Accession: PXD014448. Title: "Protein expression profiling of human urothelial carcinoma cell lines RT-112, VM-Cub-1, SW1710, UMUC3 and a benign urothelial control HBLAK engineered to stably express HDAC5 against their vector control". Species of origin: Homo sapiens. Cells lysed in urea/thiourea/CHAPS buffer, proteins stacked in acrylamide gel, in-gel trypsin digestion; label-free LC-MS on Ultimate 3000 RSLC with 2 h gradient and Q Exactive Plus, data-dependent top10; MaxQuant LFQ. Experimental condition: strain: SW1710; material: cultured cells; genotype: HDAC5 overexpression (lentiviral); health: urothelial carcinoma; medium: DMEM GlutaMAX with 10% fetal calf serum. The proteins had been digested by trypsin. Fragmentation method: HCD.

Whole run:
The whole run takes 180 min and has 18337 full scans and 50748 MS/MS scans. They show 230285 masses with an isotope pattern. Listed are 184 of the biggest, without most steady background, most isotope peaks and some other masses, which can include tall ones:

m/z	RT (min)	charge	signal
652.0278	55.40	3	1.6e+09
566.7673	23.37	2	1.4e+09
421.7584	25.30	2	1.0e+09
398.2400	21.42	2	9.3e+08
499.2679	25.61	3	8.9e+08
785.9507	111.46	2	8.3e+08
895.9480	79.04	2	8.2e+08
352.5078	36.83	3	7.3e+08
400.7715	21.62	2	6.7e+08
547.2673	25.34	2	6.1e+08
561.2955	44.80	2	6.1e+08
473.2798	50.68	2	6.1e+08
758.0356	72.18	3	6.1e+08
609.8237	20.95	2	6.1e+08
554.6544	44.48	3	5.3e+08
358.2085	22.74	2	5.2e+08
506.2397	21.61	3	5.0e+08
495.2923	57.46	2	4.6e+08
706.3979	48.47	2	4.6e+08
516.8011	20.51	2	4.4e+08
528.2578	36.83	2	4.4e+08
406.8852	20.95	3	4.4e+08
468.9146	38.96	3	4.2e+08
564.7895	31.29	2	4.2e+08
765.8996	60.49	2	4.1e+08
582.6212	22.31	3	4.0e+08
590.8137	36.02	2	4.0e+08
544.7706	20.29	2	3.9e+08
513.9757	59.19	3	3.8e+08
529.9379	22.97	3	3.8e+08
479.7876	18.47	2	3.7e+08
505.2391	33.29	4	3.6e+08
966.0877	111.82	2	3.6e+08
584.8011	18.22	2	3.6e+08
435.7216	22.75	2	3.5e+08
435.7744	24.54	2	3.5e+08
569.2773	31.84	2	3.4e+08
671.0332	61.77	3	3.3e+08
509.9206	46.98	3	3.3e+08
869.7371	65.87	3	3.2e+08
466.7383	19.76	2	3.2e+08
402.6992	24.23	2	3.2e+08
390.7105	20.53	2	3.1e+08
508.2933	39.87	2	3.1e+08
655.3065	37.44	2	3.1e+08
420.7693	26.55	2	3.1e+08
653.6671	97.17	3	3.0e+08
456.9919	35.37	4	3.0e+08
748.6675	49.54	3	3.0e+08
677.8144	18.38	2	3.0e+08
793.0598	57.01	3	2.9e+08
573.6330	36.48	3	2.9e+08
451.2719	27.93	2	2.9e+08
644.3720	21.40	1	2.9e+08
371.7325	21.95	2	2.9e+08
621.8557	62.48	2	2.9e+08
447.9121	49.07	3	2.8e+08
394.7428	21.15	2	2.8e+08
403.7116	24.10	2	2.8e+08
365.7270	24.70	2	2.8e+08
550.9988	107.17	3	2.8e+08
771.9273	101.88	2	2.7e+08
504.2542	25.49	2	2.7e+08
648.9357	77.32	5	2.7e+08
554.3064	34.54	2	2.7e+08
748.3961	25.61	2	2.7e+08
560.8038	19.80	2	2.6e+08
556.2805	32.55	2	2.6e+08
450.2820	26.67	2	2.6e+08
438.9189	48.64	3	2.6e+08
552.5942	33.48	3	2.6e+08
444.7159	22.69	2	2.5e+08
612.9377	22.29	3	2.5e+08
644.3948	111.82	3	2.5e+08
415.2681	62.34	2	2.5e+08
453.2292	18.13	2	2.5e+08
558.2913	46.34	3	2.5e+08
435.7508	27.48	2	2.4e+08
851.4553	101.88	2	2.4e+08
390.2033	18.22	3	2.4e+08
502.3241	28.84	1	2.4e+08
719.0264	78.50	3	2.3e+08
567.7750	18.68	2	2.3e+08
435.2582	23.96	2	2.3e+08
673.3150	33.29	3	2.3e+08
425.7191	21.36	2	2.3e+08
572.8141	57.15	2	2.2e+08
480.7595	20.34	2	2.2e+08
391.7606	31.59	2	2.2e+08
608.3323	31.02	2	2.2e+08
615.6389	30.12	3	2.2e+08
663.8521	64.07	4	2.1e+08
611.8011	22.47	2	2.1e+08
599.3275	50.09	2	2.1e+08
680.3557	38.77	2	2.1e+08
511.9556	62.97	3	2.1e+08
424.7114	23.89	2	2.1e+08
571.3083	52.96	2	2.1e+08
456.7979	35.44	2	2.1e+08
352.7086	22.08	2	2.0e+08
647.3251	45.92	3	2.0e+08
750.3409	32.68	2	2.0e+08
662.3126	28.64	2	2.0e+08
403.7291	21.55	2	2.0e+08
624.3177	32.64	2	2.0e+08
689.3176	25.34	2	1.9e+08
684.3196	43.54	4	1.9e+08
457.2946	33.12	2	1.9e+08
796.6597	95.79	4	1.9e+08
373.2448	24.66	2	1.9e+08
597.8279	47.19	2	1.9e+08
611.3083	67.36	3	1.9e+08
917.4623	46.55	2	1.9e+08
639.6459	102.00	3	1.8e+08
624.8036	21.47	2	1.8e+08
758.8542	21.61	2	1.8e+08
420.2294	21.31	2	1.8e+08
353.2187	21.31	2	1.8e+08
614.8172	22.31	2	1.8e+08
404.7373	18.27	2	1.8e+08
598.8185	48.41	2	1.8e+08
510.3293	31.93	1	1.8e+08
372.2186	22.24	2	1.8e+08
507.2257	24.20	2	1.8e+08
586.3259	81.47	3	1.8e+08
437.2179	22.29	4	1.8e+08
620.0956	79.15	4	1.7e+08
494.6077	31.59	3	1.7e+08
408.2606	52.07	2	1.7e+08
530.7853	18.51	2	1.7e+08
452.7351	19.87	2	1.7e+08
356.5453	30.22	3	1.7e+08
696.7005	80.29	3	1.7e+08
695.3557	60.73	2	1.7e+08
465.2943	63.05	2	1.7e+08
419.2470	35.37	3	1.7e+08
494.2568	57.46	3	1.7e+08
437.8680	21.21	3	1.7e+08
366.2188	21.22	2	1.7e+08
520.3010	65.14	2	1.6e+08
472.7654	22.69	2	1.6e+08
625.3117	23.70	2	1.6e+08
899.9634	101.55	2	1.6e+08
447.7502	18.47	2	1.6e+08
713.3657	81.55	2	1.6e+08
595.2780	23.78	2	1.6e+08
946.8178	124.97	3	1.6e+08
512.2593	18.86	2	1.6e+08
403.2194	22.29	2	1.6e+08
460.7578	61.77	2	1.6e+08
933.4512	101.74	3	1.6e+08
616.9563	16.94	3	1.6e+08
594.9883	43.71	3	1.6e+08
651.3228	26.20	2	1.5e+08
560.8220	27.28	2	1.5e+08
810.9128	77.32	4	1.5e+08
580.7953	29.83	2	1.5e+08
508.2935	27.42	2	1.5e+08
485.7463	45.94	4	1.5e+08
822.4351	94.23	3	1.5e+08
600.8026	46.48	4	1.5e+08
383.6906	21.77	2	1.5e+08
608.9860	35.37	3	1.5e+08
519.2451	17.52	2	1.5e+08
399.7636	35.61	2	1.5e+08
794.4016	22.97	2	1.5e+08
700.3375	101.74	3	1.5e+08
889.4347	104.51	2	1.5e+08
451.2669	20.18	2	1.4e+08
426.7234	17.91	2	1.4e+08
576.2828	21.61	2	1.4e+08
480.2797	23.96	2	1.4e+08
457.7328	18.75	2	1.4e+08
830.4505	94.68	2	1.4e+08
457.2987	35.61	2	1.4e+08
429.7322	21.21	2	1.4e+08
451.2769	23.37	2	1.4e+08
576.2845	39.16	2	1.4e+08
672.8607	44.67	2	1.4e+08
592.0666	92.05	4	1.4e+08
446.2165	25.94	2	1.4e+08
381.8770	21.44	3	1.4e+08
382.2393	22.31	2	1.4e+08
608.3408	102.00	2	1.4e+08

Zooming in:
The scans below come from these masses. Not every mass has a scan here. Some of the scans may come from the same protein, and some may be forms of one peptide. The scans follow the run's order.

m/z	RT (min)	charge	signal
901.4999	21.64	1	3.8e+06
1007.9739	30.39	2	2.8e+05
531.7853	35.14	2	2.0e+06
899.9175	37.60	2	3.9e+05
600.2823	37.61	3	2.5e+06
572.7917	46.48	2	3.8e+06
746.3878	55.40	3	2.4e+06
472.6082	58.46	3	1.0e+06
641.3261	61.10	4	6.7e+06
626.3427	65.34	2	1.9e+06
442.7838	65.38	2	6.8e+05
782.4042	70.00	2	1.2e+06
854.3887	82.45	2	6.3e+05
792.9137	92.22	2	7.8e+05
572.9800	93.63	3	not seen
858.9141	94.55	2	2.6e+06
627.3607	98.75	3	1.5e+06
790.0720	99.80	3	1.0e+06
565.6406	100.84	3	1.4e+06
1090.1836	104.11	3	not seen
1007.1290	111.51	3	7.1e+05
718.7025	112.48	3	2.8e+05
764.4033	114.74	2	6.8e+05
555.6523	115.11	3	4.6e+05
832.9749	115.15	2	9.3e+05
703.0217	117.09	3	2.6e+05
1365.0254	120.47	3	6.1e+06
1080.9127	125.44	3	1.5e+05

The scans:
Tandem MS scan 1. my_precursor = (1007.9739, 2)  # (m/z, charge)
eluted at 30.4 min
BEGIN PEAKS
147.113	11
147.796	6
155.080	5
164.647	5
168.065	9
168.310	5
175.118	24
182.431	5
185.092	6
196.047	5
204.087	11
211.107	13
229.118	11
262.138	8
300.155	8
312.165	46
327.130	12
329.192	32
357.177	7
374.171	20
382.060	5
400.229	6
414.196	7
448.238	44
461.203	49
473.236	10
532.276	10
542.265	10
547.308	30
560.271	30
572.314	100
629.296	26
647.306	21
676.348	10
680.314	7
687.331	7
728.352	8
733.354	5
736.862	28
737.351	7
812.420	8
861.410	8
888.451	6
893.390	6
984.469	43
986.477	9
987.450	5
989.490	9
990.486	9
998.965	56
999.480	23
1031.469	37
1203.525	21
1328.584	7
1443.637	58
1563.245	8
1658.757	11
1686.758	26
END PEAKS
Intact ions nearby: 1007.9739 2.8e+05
ID: [Acetyl]-SVAGGEIRGDTGGEDTAAPGR
Estimated probability: 0.99
Source protein: dCTP pyrophosphatase 1 (DCTPP1, Q9H773)
Fragment annotation: y1 +R (175.118) | y3 +PG (329.192) | y4 +A (400.229) | y6 +TA (572.314) | y7 +D (687.331) | y11 (1031.469) | y13 +GD (1203.525) | y14^2 +R (680.314) | y15^2 +I (736.862) | y17 +GE (1658.757) | b2 +[Acetyl]-SV (229.118) | b3 +A (300.155) | b4 +G (357.177) | b5 +G (414.196) | b8 +EIR (812.420) | b10 +GD (984.469) | b14 (1328.584) | b15 +D (1443.637) | b18 +TAA (1686.758) | y3-NH3 (312.165) | y15-NH3^2 (728.352) | b2-H2O (211.107) | precursor-H2O^2 (998.965) | PG internal (155.080)

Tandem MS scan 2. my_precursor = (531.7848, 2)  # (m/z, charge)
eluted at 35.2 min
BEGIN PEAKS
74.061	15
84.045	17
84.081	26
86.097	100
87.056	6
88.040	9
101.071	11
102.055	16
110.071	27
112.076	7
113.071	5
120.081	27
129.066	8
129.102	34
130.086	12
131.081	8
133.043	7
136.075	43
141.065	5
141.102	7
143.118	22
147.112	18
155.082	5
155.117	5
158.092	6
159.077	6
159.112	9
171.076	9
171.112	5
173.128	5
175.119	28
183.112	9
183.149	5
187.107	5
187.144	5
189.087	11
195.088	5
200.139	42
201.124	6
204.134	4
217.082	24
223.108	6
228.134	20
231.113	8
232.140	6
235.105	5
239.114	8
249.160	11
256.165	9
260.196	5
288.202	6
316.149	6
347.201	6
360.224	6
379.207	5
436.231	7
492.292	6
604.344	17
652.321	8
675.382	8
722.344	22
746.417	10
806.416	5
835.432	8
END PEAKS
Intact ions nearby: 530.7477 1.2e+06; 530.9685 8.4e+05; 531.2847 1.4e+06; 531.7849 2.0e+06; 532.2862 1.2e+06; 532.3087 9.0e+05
ID: TDVAAPFGGVK via the M+1 peak
Estimated probability: 0.90
Alternative assignments: NILPYDATR, 0.05
Fragment annotation (top candidate): y1 +K (147.112) | y4 +GGV (360.224) | y6 +PF (604.344) | y7 +A (675.382) | y8 +A (746.417) | b2 +TD (217.082) | b3 +V (316.149) | y1-H2O (129.102) | y1-NH3 (130.086) | a1 (74.061) | a2 (189.087) | K-NH3 immonium (84.081) | D immonium (88.040) | F immonium (120.081)

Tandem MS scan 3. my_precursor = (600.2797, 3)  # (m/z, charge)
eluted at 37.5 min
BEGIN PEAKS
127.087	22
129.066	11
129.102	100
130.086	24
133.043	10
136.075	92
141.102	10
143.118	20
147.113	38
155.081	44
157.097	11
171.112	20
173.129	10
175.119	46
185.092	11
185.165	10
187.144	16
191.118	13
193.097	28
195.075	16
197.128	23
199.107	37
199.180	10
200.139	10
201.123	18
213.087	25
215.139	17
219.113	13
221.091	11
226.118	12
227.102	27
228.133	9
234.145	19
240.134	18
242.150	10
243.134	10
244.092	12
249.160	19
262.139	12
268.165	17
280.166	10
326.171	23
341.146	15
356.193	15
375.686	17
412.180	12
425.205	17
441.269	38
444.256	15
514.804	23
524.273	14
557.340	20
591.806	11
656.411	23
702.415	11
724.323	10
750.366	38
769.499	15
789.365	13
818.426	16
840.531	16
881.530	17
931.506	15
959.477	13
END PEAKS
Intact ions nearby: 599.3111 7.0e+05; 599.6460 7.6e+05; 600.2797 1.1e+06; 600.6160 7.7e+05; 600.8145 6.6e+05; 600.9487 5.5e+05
ID: EKLGC[Carbamidomethyl]QDAFPEVYDK
Estimated probability: 0.90
Source protein: Delta(24)-sterol reductase (DHCR24, Q15392)
Fragment annotation: y1 +K (147.113) | y2 +D (262.139) | y3 +Y (425.205) | y4 +V (524.273) | y6 +PE (750.366) | y6^2 (375.686) | y1-H2O (129.102) | y1-NH3 (130.086) | b2-H2O (240.134) | PEV internal (326.171) | C(cam) immonium (133.043) | Y immonium (136.075)

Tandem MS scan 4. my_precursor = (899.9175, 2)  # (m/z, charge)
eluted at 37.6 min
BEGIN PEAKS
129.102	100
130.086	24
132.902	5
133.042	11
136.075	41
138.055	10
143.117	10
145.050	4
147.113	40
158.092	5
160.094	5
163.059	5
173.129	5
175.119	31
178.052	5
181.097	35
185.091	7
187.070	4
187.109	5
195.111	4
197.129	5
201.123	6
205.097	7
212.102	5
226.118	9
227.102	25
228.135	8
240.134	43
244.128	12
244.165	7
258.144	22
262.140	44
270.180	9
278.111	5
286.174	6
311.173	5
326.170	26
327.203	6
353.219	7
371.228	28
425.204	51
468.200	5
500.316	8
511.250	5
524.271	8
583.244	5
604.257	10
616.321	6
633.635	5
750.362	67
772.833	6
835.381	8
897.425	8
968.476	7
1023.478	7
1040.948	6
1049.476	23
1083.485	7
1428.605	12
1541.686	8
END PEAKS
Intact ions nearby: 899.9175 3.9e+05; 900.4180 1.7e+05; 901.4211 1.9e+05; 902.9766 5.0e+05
Same neutral mass as scan 3, in a different charge state and at about the same time. The peaks in common include that scan's y1, y2, y3, y4 and y6.
ID: EKLGC[Carbamidomethyl]QDAFPEVYDK
Estimated probability: 0.99
Source protein: Delta(24)-sterol reductase (DHCR24, Q15392)
Fragment annotation: y1 +K (147.113) | y2 +D (262.140) | y3 +Y (425.204) | y4 +V (524.271) | y6 +PE (750.362) | y7 +F (897.425) | y8 +A (968.476) | y9 +D (1083.485) | y12 +GC[Carbamidomethyl]Q (1428.605) | y13 +L (1541.686) | b2 +EK (258.144) | b3 +L (371.228) | b9 (1049.476) | y1-H2O (129.102) | y1-NH3 (130.086) | y2-H2O (244.128) | b2-H2O (240.134) | b3-H2O (353.219) | DA internal (187.070) | PE internal (227.102) | PEV internal (326.170) | PEVYD internal (604.257) | C(cam) immonium (133.042) | Y immonium (136.075)

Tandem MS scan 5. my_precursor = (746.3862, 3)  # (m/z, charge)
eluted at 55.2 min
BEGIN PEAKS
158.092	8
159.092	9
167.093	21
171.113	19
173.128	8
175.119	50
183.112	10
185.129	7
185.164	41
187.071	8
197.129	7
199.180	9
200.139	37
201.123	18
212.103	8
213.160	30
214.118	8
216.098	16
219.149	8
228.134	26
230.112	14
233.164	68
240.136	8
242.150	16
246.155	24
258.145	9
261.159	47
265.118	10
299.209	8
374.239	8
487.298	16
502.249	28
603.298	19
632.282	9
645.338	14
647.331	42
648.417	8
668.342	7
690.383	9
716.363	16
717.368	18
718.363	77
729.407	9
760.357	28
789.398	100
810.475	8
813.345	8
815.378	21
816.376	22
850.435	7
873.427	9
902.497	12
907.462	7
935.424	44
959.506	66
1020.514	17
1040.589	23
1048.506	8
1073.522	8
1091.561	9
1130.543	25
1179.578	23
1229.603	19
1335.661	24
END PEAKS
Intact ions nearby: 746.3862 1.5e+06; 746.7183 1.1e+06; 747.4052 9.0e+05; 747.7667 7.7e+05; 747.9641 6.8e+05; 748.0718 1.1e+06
ID: AGESVLVH[Carbamidomethyl]GASGGVGLAAC[Carbamidomethyl]QIAR
Estimated probability: 0.25
Alternative assignments: [Carbamidomethyl]-AGESVLVHGASGGVGLAAC[Carbamidomethyl]QIAR, 0.20; AGE[Carbamidomethyl]SVLVHGASGGVGLAAC[Carbamidomethyl]QIAR, 0.05
Source protein: Quinone oxidoreductase (CRYZ, Q08257), if the peptide is right
Fragment annotation (top candidate): y1 +R (175.119) | y2 +A (246.155) | y4 +QI (487.298) | y5 +C[Carbamidomethyl] (647.331) | y6 +A (718.363) | y7 +A (789.398) | y8 +L (902.497) | y9 +G (959.506) | b8 (850.435) | b9 +G (907.462) | b13 (1179.578) | b15 +VG (1335.661) | b15^2 (668.342) | y1-NH3 (158.092) | a3 (230.112) | GGV internal (214.118) | GAS internal (216.098) | GLA internal (242.150)

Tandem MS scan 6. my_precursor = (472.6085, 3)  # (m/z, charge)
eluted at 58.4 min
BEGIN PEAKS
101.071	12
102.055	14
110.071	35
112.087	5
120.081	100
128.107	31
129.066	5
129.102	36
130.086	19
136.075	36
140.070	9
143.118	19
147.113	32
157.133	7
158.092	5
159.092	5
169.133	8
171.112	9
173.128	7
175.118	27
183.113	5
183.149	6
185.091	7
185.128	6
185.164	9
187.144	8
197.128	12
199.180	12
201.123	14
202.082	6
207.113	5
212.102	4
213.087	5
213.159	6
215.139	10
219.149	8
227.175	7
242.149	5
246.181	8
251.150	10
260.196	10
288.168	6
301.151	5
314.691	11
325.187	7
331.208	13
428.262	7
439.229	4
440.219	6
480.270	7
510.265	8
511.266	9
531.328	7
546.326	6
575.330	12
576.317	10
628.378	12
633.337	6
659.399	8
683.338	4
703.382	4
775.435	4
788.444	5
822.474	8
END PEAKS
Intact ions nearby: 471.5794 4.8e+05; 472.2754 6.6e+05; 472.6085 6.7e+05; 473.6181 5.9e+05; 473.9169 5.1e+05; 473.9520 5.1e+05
ID: QTLLHYISNVVK via the M+1 peak
Estimated probability: 0.90
Fragment annotation: y1 +K (147.113) | y2 +V (246.181) | y3^2 +V (173.128) | y5 +SN (546.326) | y6 +I (659.399) | y7 +Y (822.474) | y8^2 +H (480.270) | y1-H2O (129.102) | y1-NH3 (130.086) | b2-H2O (212.102) | b2-NH3 (213.087) | b3-H2O (325.187) | b5-H2O (575.330) | b5-NH3 (576.317) | b5-H2O^2 (288.168) | a1 (101.071) | SNV internal (301.151) | H immonium (110.071) | Y immonium (136.075)

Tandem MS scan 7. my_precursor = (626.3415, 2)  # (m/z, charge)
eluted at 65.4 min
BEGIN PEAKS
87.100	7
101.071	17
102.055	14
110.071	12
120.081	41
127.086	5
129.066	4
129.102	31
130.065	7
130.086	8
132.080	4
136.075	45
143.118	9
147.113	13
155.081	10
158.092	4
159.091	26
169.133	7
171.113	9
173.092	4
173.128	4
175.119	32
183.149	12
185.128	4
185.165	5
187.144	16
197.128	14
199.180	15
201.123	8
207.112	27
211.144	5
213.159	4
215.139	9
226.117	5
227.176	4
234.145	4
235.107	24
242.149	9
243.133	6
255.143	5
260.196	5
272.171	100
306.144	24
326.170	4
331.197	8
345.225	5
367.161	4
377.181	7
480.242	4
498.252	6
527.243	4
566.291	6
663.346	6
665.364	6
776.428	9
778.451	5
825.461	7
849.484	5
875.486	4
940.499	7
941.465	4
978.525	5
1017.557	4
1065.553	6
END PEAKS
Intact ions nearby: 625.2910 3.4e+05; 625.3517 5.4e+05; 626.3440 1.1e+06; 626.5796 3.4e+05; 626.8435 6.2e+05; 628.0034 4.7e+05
ID: AYAAVLYIDPR
Estimated probability: 0.99
Source protein: ATPase MORC2 (MORC2, Q9Y6X9)
Fragment annotation: y1 +R (175.119) | y2 +P (272.171) | y5 +YID (663.346) | y6 +L (776.428) | b2 +AY (235.107) | b3 +A (306.144) | b4 +A (377.181) | y1-NH3 (158.092) | y2-NH3 (255.143) | a2 (207.112) | AAV internal (242.149) | IDP internal (326.170) | Y immonium (136.075)

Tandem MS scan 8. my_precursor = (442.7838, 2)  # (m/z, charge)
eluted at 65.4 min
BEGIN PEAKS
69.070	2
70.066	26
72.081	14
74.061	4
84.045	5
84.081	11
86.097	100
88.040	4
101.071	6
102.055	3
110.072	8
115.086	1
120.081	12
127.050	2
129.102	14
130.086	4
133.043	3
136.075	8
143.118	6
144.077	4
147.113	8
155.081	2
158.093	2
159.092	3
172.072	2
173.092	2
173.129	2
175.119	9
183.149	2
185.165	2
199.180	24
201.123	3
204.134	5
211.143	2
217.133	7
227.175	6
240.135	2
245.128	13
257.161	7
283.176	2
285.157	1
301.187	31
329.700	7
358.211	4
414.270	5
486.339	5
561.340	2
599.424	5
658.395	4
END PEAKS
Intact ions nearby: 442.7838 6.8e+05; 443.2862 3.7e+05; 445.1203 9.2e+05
ID: IIPFLPGK
Estimated probability: 0.99
Source protein: SH3 and PX domain-containing protein 2B (SH3PXD2B, A1X283) (or a close relative)
Fragment annotation: y1 +K (147.113) | y2 +G (204.134) | y3 +P (301.187) | y4 +L (414.270) | y5 +F (561.340) | y6 +P (658.395) | y6^2 (329.700) | b2 +II (227.175) | y1-H2O (129.102) | y1-NH3 (130.086) | y3-H2O (283.176) | a2 (199.180) | PG internal (155.081) | IP-CO internal (183.149) | IP internal (211.143) | PF-CO internal (217.133) | PF internal (245.128) | IPF internal (358.211) | P immonium (70.066) | K-NH3 immonium (84.081) | L/I immonium (86.097) | F immonium (120.081)

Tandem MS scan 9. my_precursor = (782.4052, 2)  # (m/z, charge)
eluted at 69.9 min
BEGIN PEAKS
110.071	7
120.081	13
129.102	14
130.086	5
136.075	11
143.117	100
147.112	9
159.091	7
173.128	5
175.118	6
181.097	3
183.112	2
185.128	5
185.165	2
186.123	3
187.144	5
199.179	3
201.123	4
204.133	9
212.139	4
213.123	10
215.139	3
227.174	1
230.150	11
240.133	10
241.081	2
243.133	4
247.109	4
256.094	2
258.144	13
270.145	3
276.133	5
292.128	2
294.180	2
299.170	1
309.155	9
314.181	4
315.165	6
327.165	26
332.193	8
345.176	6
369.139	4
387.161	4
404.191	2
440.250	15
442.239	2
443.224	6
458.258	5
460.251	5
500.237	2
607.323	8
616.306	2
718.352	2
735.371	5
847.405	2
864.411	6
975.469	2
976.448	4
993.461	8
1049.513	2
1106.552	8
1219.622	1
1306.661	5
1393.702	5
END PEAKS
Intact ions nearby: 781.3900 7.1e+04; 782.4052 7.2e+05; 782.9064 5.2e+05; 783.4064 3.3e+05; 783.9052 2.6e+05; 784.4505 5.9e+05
ID: unidentified

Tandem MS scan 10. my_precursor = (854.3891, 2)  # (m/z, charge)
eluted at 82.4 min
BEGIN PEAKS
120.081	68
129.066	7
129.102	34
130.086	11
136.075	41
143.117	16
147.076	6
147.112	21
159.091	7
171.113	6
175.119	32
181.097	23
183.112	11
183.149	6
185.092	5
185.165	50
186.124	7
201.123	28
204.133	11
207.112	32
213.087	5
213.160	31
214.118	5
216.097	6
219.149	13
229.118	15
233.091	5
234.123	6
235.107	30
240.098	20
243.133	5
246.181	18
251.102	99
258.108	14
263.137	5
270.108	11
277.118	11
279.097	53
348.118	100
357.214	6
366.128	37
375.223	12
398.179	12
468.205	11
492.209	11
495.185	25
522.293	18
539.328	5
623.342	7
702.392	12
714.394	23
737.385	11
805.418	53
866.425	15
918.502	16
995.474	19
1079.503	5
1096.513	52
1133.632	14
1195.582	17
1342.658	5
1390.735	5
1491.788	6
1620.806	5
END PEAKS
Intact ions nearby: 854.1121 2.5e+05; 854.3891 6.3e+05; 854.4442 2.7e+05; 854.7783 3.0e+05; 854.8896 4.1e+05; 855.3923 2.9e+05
ID: DYSFVTEENTFEVK
Estimated probability: 0.99
Source protein: Tyrosine-protein phosphatase non-receptor type 13 (PTPN13, Q12923)
Fragment annotation: y1 +K (147.112) | y2 +V (246.181) | y3 +E (375.223) | y4 +F (522.293) | y5 +T (623.342) | y6 +N (737.385) | y7 +E (866.425) | y8 +E (995.474) | y9 +T (1096.513) | y10 +V (1195.582) | y11 +F (1342.658) | b2 +DY (279.097) | b3 +S (366.128) | y1-H2O (129.102) | y1-NH3 (130.086) | y3-H2O (357.214) | y9-NH3 (1079.503) | b3-H2O (348.118) | b4-H2O (495.185) | a2 (251.102) | VT-H2O internal (183.112) | VT internal (201.123) | SF-CO internal (207.112) | NT internal (216.097) | EV internal (229.118) | SF internal (235.107) | FE internal (277.118) | ENTF internal (492.209) | F immonium (120.081) | Y immonium (136.075)
Further peaks fit a co-eluting peptide: LVEQLDIEETEQSKLPQYLER/3 at m/z 854.11, with y1 (175.119) | b2 (213.160) | y6 (805.418) | y7 (918.502) | y9 (1133.632) | y11 (1390.735) | y12 (1491.788)

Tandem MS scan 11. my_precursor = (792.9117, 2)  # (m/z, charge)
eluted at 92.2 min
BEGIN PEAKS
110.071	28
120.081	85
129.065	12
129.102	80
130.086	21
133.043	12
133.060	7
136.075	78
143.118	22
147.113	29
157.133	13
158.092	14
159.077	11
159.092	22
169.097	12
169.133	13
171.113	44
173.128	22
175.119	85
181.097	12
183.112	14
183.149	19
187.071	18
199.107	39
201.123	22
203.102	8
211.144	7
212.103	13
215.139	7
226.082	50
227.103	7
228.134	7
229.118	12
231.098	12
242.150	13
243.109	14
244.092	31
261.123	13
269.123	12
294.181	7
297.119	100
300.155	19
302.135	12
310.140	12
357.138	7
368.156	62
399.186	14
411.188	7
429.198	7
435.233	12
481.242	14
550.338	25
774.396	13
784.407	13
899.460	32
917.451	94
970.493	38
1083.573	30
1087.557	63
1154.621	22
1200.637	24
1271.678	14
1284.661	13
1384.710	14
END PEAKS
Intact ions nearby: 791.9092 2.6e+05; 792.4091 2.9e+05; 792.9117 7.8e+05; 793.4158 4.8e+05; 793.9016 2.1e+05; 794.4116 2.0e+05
ID: unidentified

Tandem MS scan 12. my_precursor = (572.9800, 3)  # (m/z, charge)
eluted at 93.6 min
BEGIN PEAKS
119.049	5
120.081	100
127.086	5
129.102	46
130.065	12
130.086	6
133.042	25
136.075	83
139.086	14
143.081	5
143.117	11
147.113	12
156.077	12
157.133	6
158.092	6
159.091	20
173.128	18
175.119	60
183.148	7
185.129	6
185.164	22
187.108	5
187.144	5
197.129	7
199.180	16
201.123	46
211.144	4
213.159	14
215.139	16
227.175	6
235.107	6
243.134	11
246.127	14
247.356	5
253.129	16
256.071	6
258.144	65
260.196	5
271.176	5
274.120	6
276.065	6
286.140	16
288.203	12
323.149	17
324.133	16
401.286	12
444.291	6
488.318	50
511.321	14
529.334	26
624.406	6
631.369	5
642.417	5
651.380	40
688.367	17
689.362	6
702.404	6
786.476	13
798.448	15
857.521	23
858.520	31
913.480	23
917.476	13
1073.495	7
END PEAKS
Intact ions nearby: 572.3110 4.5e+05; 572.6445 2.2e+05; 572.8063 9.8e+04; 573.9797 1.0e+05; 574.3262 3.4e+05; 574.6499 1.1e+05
ID: KSITVIC[Carbamidomethyl]DFYSLIR via the M+2 peak
Estimated probability: 0.99
Source protein: Inactive hydroxysteroid dehydrogenase-like protein 1 (HSDL1, Q3SXM5)
Fragment annotation: y1 +R (175.119) | y2 +I (288.203) | y3 +L (401.286) | y4 +S (488.318) | y5 +Y (651.380) | y6 +F (798.448) | y7 +D (913.480) | b5 (529.334) | b6 +I (642.417) | b8 +C[Carbamidomethyl]D (917.476) | y1-NH3 (158.092) | y2-NH3 (271.176) | b5-H2O (511.321) | b6-H2O (624.406) | SI-CO internal (173.128) | VI-CO internal (185.164) | IT-CO internal (187.144) | IT-H2O internal (197.129) | LI-CO internal (199.180) | SI internal (201.123) | VI internal (213.159) | IT internal (215.139) | LI internal (227.175) | IC[Carbamidomethyl]-CO internal (246.127) | IC[Carbamidomethyl] internal (274.120) | C[Carbamidomethyl]D internal (276.065) | F immonium (120.081) | C(cam) immonium (133.042) | Y immonium (136.075)

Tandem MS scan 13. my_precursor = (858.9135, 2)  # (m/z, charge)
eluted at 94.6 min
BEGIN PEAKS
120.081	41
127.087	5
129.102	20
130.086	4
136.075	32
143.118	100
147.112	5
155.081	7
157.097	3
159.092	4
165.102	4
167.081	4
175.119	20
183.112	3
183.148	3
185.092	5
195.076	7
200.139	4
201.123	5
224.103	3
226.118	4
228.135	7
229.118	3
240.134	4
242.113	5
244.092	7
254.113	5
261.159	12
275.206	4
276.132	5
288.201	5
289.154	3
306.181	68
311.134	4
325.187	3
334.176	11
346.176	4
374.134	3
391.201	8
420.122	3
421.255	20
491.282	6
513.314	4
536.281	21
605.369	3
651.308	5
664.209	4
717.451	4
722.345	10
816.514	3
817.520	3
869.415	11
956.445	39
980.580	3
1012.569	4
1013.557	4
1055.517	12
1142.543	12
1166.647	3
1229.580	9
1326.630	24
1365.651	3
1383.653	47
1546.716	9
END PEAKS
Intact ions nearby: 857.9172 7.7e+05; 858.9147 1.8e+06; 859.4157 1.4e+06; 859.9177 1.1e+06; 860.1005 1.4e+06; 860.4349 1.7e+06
ID: [Carbamidomethyl]-LYGPSSVSFADDFVR
Estimated probability: 0.80
Source protein: Serpin H1 (SERPINH1, P50454), if the peptide is right
Fragment annotation: y1 +R (175.119) | y3 +FV (421.255) | y4 +D (536.281) | y5 +D (651.308) | y6 +A (722.345) | y7 +F (869.415) | y8 +S (956.445) | y9 +V (1055.517) | y10 +S (1142.543) | y11 +S (1229.580) | y12 +P (1326.630) | y13 +G (1383.653) | y14 +Y (1546.716) | b2 +[Carbamidomethyl]-LY (334.176) | b3 +G (391.201) | y13-H2O (1365.651) | a1 (143.118) | a2 (306.181) | GP-CO internal (127.087) | GP internal (155.081) | PS-CO internal (157.097) | PS-H2O internal (167.081) | PS internal (185.092) | GPS-H2O internal (224.103) | GPS internal (242.113) | F immonium (120.081) | Y immonium (136.075)

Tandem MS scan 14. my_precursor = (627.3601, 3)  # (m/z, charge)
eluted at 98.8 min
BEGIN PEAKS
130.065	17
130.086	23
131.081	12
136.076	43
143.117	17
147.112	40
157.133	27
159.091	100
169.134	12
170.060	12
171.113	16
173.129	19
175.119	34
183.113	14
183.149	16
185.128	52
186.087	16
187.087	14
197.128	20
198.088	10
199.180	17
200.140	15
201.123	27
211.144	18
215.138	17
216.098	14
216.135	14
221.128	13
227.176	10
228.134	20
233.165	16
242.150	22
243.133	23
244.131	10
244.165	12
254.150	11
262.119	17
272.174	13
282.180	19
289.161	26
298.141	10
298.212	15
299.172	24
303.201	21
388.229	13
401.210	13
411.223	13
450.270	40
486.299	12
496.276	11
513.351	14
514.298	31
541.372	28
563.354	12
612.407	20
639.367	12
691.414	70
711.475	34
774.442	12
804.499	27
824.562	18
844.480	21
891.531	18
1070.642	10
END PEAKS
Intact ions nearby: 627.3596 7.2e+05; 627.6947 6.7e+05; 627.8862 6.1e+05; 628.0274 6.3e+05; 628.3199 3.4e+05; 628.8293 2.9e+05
ID: SKANIIFNTSLGAIFGVK
Estimated probability: 0.99
Source protein: Sulfide:quinone oxidoreductase, mitochondrial (SQOR, Q9Y6N5)
Fragment annotation: y1 +K (147.112) | y3 +GV (303.201) | y4 +F (450.270) | y5 +I (563.354) | y5^2 (282.180) | y7 +GA (691.414) | y8 +L (804.499) | y9 +S (891.531) | b2 +SK (216.135) | b4 +AN (401.210) | b5 +I (514.298) | b7 +IF (774.442) | y1-NH3 (130.086) | a5 (486.299) | LGA internal (242.150) | ANI internal (299.172)

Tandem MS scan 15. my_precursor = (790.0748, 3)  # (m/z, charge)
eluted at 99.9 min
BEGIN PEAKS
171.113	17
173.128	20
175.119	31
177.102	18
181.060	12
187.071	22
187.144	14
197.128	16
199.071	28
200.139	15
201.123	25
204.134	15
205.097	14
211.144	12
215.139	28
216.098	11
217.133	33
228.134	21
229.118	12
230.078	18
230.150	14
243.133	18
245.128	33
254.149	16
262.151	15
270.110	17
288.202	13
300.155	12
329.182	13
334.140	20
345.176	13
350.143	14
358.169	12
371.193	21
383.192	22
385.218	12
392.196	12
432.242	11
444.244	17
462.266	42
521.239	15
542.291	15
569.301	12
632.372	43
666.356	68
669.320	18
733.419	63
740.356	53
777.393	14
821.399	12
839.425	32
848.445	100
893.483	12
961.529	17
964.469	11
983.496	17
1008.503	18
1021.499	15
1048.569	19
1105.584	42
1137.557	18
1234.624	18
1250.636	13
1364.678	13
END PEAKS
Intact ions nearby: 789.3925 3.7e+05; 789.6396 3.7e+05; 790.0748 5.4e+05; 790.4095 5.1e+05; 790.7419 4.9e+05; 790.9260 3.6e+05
ID: TKDVPFFEGLEGSIDTGITVSR
Estimated probability: 0.99
Source protein: A-kinase anchor protein 12 (AKAP12, Q02952)
Fragment annotation: y1 +R (175.119) | y2 +S (262.151) | y4 +TV (462.266) | y6 +GI (632.372) | y7 +T (733.419) | y8 +D (848.445) | y9 +I (961.529) | y10 +S (1048.569) | y11 +G (1105.584) | y12 +E (1234.624) | b2 +TK (230.150) | b3 +D (345.176) | b4 +V (444.244) | b8 (964.469) | b9 +G (1021.499) | EGL internal (300.155) | FEG internal (334.140) | PFF internal (392.196) | PFFE internal (521.239)

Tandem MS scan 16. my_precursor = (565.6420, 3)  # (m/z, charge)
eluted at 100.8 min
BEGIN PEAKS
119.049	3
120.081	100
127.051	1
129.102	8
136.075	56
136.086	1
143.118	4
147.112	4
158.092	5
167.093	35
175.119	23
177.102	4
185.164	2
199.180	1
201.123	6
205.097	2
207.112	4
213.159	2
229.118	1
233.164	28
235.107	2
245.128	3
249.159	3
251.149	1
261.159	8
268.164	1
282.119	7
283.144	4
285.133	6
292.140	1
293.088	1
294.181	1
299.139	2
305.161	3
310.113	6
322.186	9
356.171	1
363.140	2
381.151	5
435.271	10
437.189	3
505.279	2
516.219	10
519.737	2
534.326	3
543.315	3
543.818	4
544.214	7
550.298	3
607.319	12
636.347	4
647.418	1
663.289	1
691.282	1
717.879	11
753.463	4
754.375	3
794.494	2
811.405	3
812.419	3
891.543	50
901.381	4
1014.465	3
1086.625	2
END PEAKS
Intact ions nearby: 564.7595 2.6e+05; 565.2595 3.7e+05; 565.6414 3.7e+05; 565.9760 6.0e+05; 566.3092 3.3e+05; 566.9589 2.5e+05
ID: LFYADH[Carbamidomethyl]PFIFLVR
Estimated probability: 0.90
Source protein: Serpin H1 (SERPINH1, P50454)
Fragment annotation: y1 +R (175.119) | y5 (647.418) | y6 +F (794.494) | y7 +P (891.543) | y8^2 +H[Carbamidomethyl] (543.315) | y10^2 +AD (636.347) | y11^2 +Y (717.879) | b2 +LF (261.159) | y1-NH3 (158.092) | a2 (233.164) | LV-CO internal (185.164) | YA-CO internal (207.112) | LV internal (213.159) | YA internal (235.107) | PF internal (245.128) | DH[Carbamidomethyl]-CO internal (282.119) | H[Carbamidomethyl]P internal (292.140) | DH[Carbamidomethyl] internal (310.113) | ADH[Carbamidomethyl] internal (381.151) | PFIF internal (505.279) | YADH[Carbamidomethyl] internal (544.214) | F immonium (120.081) | Y immonium (136.075) | y8^2 M+1 (543.818)

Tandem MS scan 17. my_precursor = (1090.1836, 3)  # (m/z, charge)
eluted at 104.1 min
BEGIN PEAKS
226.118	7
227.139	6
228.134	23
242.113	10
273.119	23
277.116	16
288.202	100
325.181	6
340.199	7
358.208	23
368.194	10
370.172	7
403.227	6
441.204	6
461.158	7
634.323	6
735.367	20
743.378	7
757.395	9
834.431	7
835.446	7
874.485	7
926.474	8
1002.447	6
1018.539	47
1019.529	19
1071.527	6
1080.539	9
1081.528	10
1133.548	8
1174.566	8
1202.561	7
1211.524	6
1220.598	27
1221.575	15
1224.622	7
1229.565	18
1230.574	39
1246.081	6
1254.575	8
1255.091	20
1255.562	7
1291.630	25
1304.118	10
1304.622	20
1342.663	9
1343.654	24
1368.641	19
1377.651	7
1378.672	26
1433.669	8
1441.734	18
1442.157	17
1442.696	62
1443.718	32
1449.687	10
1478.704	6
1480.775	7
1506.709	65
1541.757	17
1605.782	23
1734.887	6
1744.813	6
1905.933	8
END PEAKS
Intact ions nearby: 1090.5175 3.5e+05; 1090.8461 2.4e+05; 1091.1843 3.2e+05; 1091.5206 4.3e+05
ID: GTGGIFEVC[Carbamidomethyl]WNAAGDKVGASASDGSVC[Carbamidomethyl]VLDLR
Estimated probability: 0.99
Source protein: F-box-like/WD repeat-containing protein TBL1XR1 (TBL1XR1, Q9BZK7)
Fragment annotation: y2 +LR (288.202) | y3 +D (403.227) | y7 (874.485) | y9 +GS (1018.539) | y10 +D (1133.548) | y11 +S (1220.598) | y12 +A (1291.630) | y13 +S (1378.672) | y14 +A (1449.687) | y15 +G (1506.709) | y16 +V (1605.782) | y19 +GDK (1905.933) | y22^2 +NAA (1081.528) | y23^2 +W (1174.566) | y24^2 +C[Carbamidomethyl] (1254.575) | y25^2 +V (1304.118) | y26^2 +E (1368.641) | y27^2 +F (1442.157) | b4 (273.119) | b29^2 (1433.669) | y6-H2O (757.395) | y11-H2O (1202.561) | y24-NH3^2 (1246.081) | b5-H2O (368.194) | b8-H2O (743.378) | b17-H2O (1744.813) | GGI internal (228.134) | FE internal (277.116) | C[Carbamidomethyl]WN internal (461.158) | y25^2 M+1 (1304.622)

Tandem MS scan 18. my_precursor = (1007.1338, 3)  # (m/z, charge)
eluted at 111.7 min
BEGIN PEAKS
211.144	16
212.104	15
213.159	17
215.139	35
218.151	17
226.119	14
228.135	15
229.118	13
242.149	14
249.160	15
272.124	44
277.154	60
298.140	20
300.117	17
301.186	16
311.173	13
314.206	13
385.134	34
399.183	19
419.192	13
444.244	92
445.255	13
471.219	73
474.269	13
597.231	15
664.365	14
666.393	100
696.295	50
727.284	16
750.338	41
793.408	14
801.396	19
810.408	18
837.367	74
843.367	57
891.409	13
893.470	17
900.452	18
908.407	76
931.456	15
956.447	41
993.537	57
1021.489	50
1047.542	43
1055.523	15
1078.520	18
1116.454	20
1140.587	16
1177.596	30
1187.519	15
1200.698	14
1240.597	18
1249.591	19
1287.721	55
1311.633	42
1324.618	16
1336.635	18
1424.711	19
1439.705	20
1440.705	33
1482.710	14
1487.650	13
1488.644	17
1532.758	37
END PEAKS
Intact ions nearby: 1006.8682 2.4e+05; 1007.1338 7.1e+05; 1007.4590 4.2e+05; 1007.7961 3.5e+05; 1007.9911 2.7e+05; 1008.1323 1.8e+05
ID: [Carbamidomethyl]-GHESEVFIC[Carbamidomethyl]AWNPVSDLLASGSGDSTAR
Estimated probability: 0.25
Alternative assignments: GH[Carbamidomethyl]ESEVFIC[Carbamidomethyl]AWNPVSDLLASGSGDSTAR, 0.10
Source protein: F-box-like/WD repeat-containing protein TBL1XR1 (TBL1XR1, Q9BZK7) (or a close relative), if the peptide is right
Fragment annotation (top candidate): y8 (750.338) | y9 +S (837.367) | y9^2 (419.192) | y10 +A (908.407) | y11 +L (1021.489) | y13 +DL (1249.591) | y14 +S (1336.635) | y16 +PV (1532.758) | b5 (597.231) | b6 +V (696.295) | b7 +F (843.367) | b8 +I (956.447) | b10 +C[Carbamidomethyl]A (1187.519) | b12 +WN (1487.650) | y25-NH3^2 (1311.633) | NPV internal (311.173) | b12 M+1 (1488.644)

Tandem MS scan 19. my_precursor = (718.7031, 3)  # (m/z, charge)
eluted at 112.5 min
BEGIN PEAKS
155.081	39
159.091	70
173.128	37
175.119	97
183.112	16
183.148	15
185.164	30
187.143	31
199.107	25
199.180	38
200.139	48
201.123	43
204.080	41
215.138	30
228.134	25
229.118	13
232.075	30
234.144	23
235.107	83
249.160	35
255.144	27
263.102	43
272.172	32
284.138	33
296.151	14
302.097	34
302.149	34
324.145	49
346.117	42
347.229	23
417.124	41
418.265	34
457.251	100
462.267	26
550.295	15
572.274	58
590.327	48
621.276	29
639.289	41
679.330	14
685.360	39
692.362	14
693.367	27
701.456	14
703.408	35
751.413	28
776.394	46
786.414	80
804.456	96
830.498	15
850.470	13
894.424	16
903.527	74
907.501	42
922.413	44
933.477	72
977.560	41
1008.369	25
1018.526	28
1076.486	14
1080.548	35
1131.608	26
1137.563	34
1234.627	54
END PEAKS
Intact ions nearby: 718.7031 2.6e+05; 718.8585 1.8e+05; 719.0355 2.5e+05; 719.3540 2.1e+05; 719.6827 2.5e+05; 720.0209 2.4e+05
ID: DFFPETGTKIELPELFDR
Estimated probability: 0.90
Source protein: Tyrosine--tRNA ligase, mitochondrial (YARS2, Q9Y2Z4)
Fragment annotation: y1 +R (175.119) | y4 +LFD (550.295) | y5 +E (679.330) | y6 +P (776.394) | y8 +EL (1018.526) | y9 +I (1131.608) | b2 +DF (263.102) | y13-NH3^2 (751.413) | a2 (235.107)

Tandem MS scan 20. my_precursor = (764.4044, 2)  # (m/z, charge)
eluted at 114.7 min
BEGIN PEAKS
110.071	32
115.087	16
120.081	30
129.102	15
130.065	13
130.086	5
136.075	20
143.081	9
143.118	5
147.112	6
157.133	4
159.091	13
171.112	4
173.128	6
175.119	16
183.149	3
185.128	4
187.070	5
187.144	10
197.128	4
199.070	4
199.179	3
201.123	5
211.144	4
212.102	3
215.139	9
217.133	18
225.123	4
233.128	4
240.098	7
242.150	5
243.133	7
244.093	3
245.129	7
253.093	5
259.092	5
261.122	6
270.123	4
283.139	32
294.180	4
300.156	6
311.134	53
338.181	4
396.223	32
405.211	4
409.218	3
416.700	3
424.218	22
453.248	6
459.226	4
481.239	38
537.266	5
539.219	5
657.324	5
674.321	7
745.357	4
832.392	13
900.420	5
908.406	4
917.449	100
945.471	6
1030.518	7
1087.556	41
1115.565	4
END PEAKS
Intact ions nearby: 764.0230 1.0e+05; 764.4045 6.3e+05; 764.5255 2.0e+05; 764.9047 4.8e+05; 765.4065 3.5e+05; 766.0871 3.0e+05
ID: QGAAIGIPYFTAYR
Estimated probability: 0.99
Source protein: Quinone oxidoreductase (CRYZ, Q08257)
Fragment annotation: y1 +R (175.119) | y2 +Y (338.181) | y3 +A (409.218) | y5 +FT (657.324) | y7 +PY (917.449) | y7^2 (459.226) | y8 +I (1030.518) | y9 +G (1087.556) | y7-NH3 (900.420) | b3-NH3 (240.098) | b4-NH3 (311.134) | b5-NH3 (424.218) | b6-NH3 (481.239) | AA-CO internal (115.087) | AA internal (143.081) | IG-CO internal (143.118) | AI-CO internal (157.133) | IG internal (171.112) | IP-CO internal (183.149) | AI internal (185.128) | IP internal (211.144) | PY-CO internal (233.128) | AIG internal (242.150) | PY internal (261.122) | F immonium (120.081) | Y immonium (136.075)

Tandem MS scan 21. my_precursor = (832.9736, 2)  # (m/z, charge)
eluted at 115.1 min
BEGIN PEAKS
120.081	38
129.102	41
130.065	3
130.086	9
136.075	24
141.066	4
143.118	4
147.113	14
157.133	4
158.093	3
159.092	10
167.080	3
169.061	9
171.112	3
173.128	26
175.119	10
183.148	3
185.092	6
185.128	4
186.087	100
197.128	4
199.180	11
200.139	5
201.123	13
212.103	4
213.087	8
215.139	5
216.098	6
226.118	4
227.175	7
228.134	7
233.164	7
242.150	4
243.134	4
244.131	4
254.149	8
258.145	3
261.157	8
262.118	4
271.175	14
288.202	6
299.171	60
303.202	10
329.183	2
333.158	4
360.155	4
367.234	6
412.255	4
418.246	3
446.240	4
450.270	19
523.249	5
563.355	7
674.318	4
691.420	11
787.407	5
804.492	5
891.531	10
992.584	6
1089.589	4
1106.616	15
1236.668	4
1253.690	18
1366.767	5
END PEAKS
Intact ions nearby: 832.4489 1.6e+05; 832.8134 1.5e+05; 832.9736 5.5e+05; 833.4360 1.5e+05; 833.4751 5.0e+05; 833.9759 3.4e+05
Compared with scan 14, the neutral mass is about 215.13 Da lighter. Recurring here: that scan's y1, y3, y4, y5, y7, y8 and y9. Moved by the same mass: scan 14's b4 to 186.087 (b2 here), b5 to 299.171 (b3 here).
ID: ANIIFNTSLGAIFGVK
Estimated probability: 0.99
Source protein: Sulfide:quinone oxidoreductase, mitochondrial (SQOR, Q9Y6N5)
Fragment annotation: y1 +K (147.113) | y3 +GV (303.202) | y4 +F (450.270) | y5 +I (563.355) | y7 +GA (691.420) | y8 +L (804.492) | y9 +S (891.531) | y10 +T (992.584) | y11 +N (1106.616) | y12 +F (1253.690) | y13 +I (1366.767) | b2 +AN (186.087) | b3 +I (299.171) | b4 +I (412.255) | y1-H2O (129.102) | y1-NH3 (130.086) | y11-NH3 (1089.589) | y12-NH3 (1236.668) | b2-NH3 (169.061) | a2 (158.093) | a3 (271.175) | LG-CO internal (143.118) | AI-CO internal (157.133) | LG internal (171.112) | SL-CO internal (173.128) | AI internal (185.128) | II-CO internal (199.180) | NI-CO internal (200.139) | SL internal (201.123) | NT internal (216.098) | II internal (227.175) | NI internal (228.134) | IF-CO internal (233.164) | LGA internal (242.150) | SLG internal (258.145) | IF internal (261.157) | FN internal (262.118) | SLGA internal (329.183) | F immonium (120.081)

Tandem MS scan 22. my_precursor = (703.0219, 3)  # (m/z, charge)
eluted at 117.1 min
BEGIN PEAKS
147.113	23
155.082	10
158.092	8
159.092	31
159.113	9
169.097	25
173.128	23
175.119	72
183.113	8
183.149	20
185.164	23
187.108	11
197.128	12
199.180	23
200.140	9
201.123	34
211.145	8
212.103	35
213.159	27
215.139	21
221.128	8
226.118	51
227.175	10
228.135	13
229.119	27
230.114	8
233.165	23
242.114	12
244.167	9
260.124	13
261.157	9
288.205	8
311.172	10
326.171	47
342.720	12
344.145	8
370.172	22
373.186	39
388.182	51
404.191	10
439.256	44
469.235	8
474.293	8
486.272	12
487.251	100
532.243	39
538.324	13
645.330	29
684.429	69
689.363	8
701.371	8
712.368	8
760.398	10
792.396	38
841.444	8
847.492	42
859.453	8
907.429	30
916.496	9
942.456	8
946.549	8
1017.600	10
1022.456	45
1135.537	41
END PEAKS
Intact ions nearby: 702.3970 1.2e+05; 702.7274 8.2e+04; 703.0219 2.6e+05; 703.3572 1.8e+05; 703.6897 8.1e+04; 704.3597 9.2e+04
ID: [Carbamidomethyl]-TTQVPQFILDDFIQNDR
Estimated probability: 0.70
Source protein: ATP-dependent RNA helicase A (DHX9, Q08211), if the peptide is right
Fragment annotation: y1 +R (175.119) | y3 +ND (404.191) | y4 +Q (532.243) | y5 +I (645.330) | y6 +F (792.396) | y7 +D (907.429) | y8 +D (1022.456) | y9 +L (1135.537) | b2 +[Carbamidomethyl]-TT (260.124) | b3 +Q (388.182) | b4 +V (487.251) | b6 +PQ (712.368) | y1-NH3 (158.092) | b2-H2O (242.114) | b3-H2O (370.172) | b4-H2O (469.235) | LDD internal (344.145) | PQF internal (373.186) | PQFI internal (486.272)

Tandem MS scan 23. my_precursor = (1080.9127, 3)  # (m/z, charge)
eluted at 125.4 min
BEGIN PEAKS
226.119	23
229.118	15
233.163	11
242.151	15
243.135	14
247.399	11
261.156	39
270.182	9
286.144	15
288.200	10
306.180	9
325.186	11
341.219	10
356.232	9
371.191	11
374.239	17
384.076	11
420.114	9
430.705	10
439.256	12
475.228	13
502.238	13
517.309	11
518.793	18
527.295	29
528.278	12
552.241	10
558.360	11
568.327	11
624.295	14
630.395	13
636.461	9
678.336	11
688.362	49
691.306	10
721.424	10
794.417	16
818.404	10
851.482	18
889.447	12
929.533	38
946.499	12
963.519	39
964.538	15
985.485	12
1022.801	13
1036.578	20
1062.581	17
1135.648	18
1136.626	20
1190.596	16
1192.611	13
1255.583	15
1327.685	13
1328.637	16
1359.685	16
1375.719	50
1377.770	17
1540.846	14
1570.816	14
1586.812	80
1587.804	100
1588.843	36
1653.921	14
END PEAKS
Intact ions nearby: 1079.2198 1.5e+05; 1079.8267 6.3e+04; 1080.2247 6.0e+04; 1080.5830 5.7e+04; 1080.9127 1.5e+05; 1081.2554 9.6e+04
ID: NKGVQPLLDAVLEYLPN[Deamidated]PSEVQNYAILNK
Estimated probability: 0.70
Alternative assignments: NKGVQPLLDAVLEYLPNPSEVQNYAILNK via the M+1 peak, 0.20
Source protein: Elongation factor G, mitochondrial (GFM1, Q96RP9)
Fragment annotation (top candidate): y2 +NK (261.156) | y3 +L (374.239) | y5 +AI (558.360) | y6 +Y (721.424) | y8 +QN (963.519) | y12 (1375.719) | y12^2 (688.362) | y14 +PN[Deamidated] (1587.804) | b5 (527.295) | b10 (1036.578) | b10^2 (518.793) | b11 +V (1135.648) | b11^2 (568.327) | b13 +LE (1377.770) | b14 +Y (1540.846) | b15 +L (1653.921) | y3-H2O (356.232) | y8-NH3 (946.499) | b2-NH3 (226.119) | LD internal (229.118) | LE internal (243.135) | VQP internal (325.186) | ILN internal (341.219) | PLLD internal (439.256)

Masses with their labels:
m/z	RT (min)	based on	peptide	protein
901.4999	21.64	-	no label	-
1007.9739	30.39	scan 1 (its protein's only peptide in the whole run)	[Acetyl]-SVAGGEIRGDTGGEDTAAPGR	DCTPP1 (rests on one peptide)
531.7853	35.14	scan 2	TDVAAPFGGVK via the M+1 peak	-
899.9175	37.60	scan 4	EKLGC[Carbamidomethyl]QDAFPEVYDK	DHCR24
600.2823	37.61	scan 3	EKLGC[Carbamidomethyl]QDAFPEVYDK	DHCR24
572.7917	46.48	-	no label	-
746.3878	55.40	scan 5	AGESVLVH[Carbamidomethyl]GASGGVGLAAC[Carbamidomethyl]QIAR (only a guess)	CRYZ, if the peptide is right
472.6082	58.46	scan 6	QTLLHYISNVVK via the M+1 peak	-
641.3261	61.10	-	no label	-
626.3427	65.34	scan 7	AYAAVLYIDPR	MORC2
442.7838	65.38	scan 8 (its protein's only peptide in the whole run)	IIPFLPGK	SH3PXD2B (or a close relative) (rests on one peptide)
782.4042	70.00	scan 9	no label	-
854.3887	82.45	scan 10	DYSFVTEENTFEVK	PTPN13
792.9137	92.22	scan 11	no label	-
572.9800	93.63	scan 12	KSITVIC[Carbamidomethyl]DFYSLIR via the M+2 peak	HSDL1
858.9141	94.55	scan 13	[Carbamidomethyl]-LYGPSSVSFADDFVR (uncertain)	SERPINH1, if the peptide is right
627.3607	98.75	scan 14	SKANIIFNTSLGAIFGVK	SQOR
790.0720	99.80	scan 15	TKDVPFFEGLEGSIDTGITVSR	AKAP12
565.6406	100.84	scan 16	LFYADH[Carbamidomethyl]PFIFLVR	SERPINH1
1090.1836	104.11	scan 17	GTGGIFEVC[Carbamidomethyl]WNAAGDKVGASASDGSVC[Carbamidomethyl]VLDLR	TBL1XR1
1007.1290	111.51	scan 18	[Carbamidomethyl]-GHESEVFIC[Carbamidomethyl]AWNPVSDLLASGSGDSTAR (only a guess)	TBL1XR1 (or a close relative), if the peptide is right
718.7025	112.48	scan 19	DFFPETGTKIELPELFDR	YARS2
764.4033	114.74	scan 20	QGAAIGIPYFTAYR	CRYZ
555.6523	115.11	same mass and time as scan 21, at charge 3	ANIIFNTSLGAIFGVK	SQOR
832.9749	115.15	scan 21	ANIIFNTSLGAIFGVK	SQOR
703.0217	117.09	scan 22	[Carbamidomethyl]-TTQVPQFILDDFIQNDR (uncertain)	DHX9, if the peptide is right
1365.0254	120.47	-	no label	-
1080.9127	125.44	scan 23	NKGVQPLLDAVLEYLPN[Deamidated]PSEVQNYAILNK (uncertain)	GFM1

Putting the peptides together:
- Scans 14 and 21: 2 peptides of Sulfide:quinone oxidoreductase, mitochondrial (SQOR, Q9Y6N5). These scans cover residues 223-240 of its 450 residues.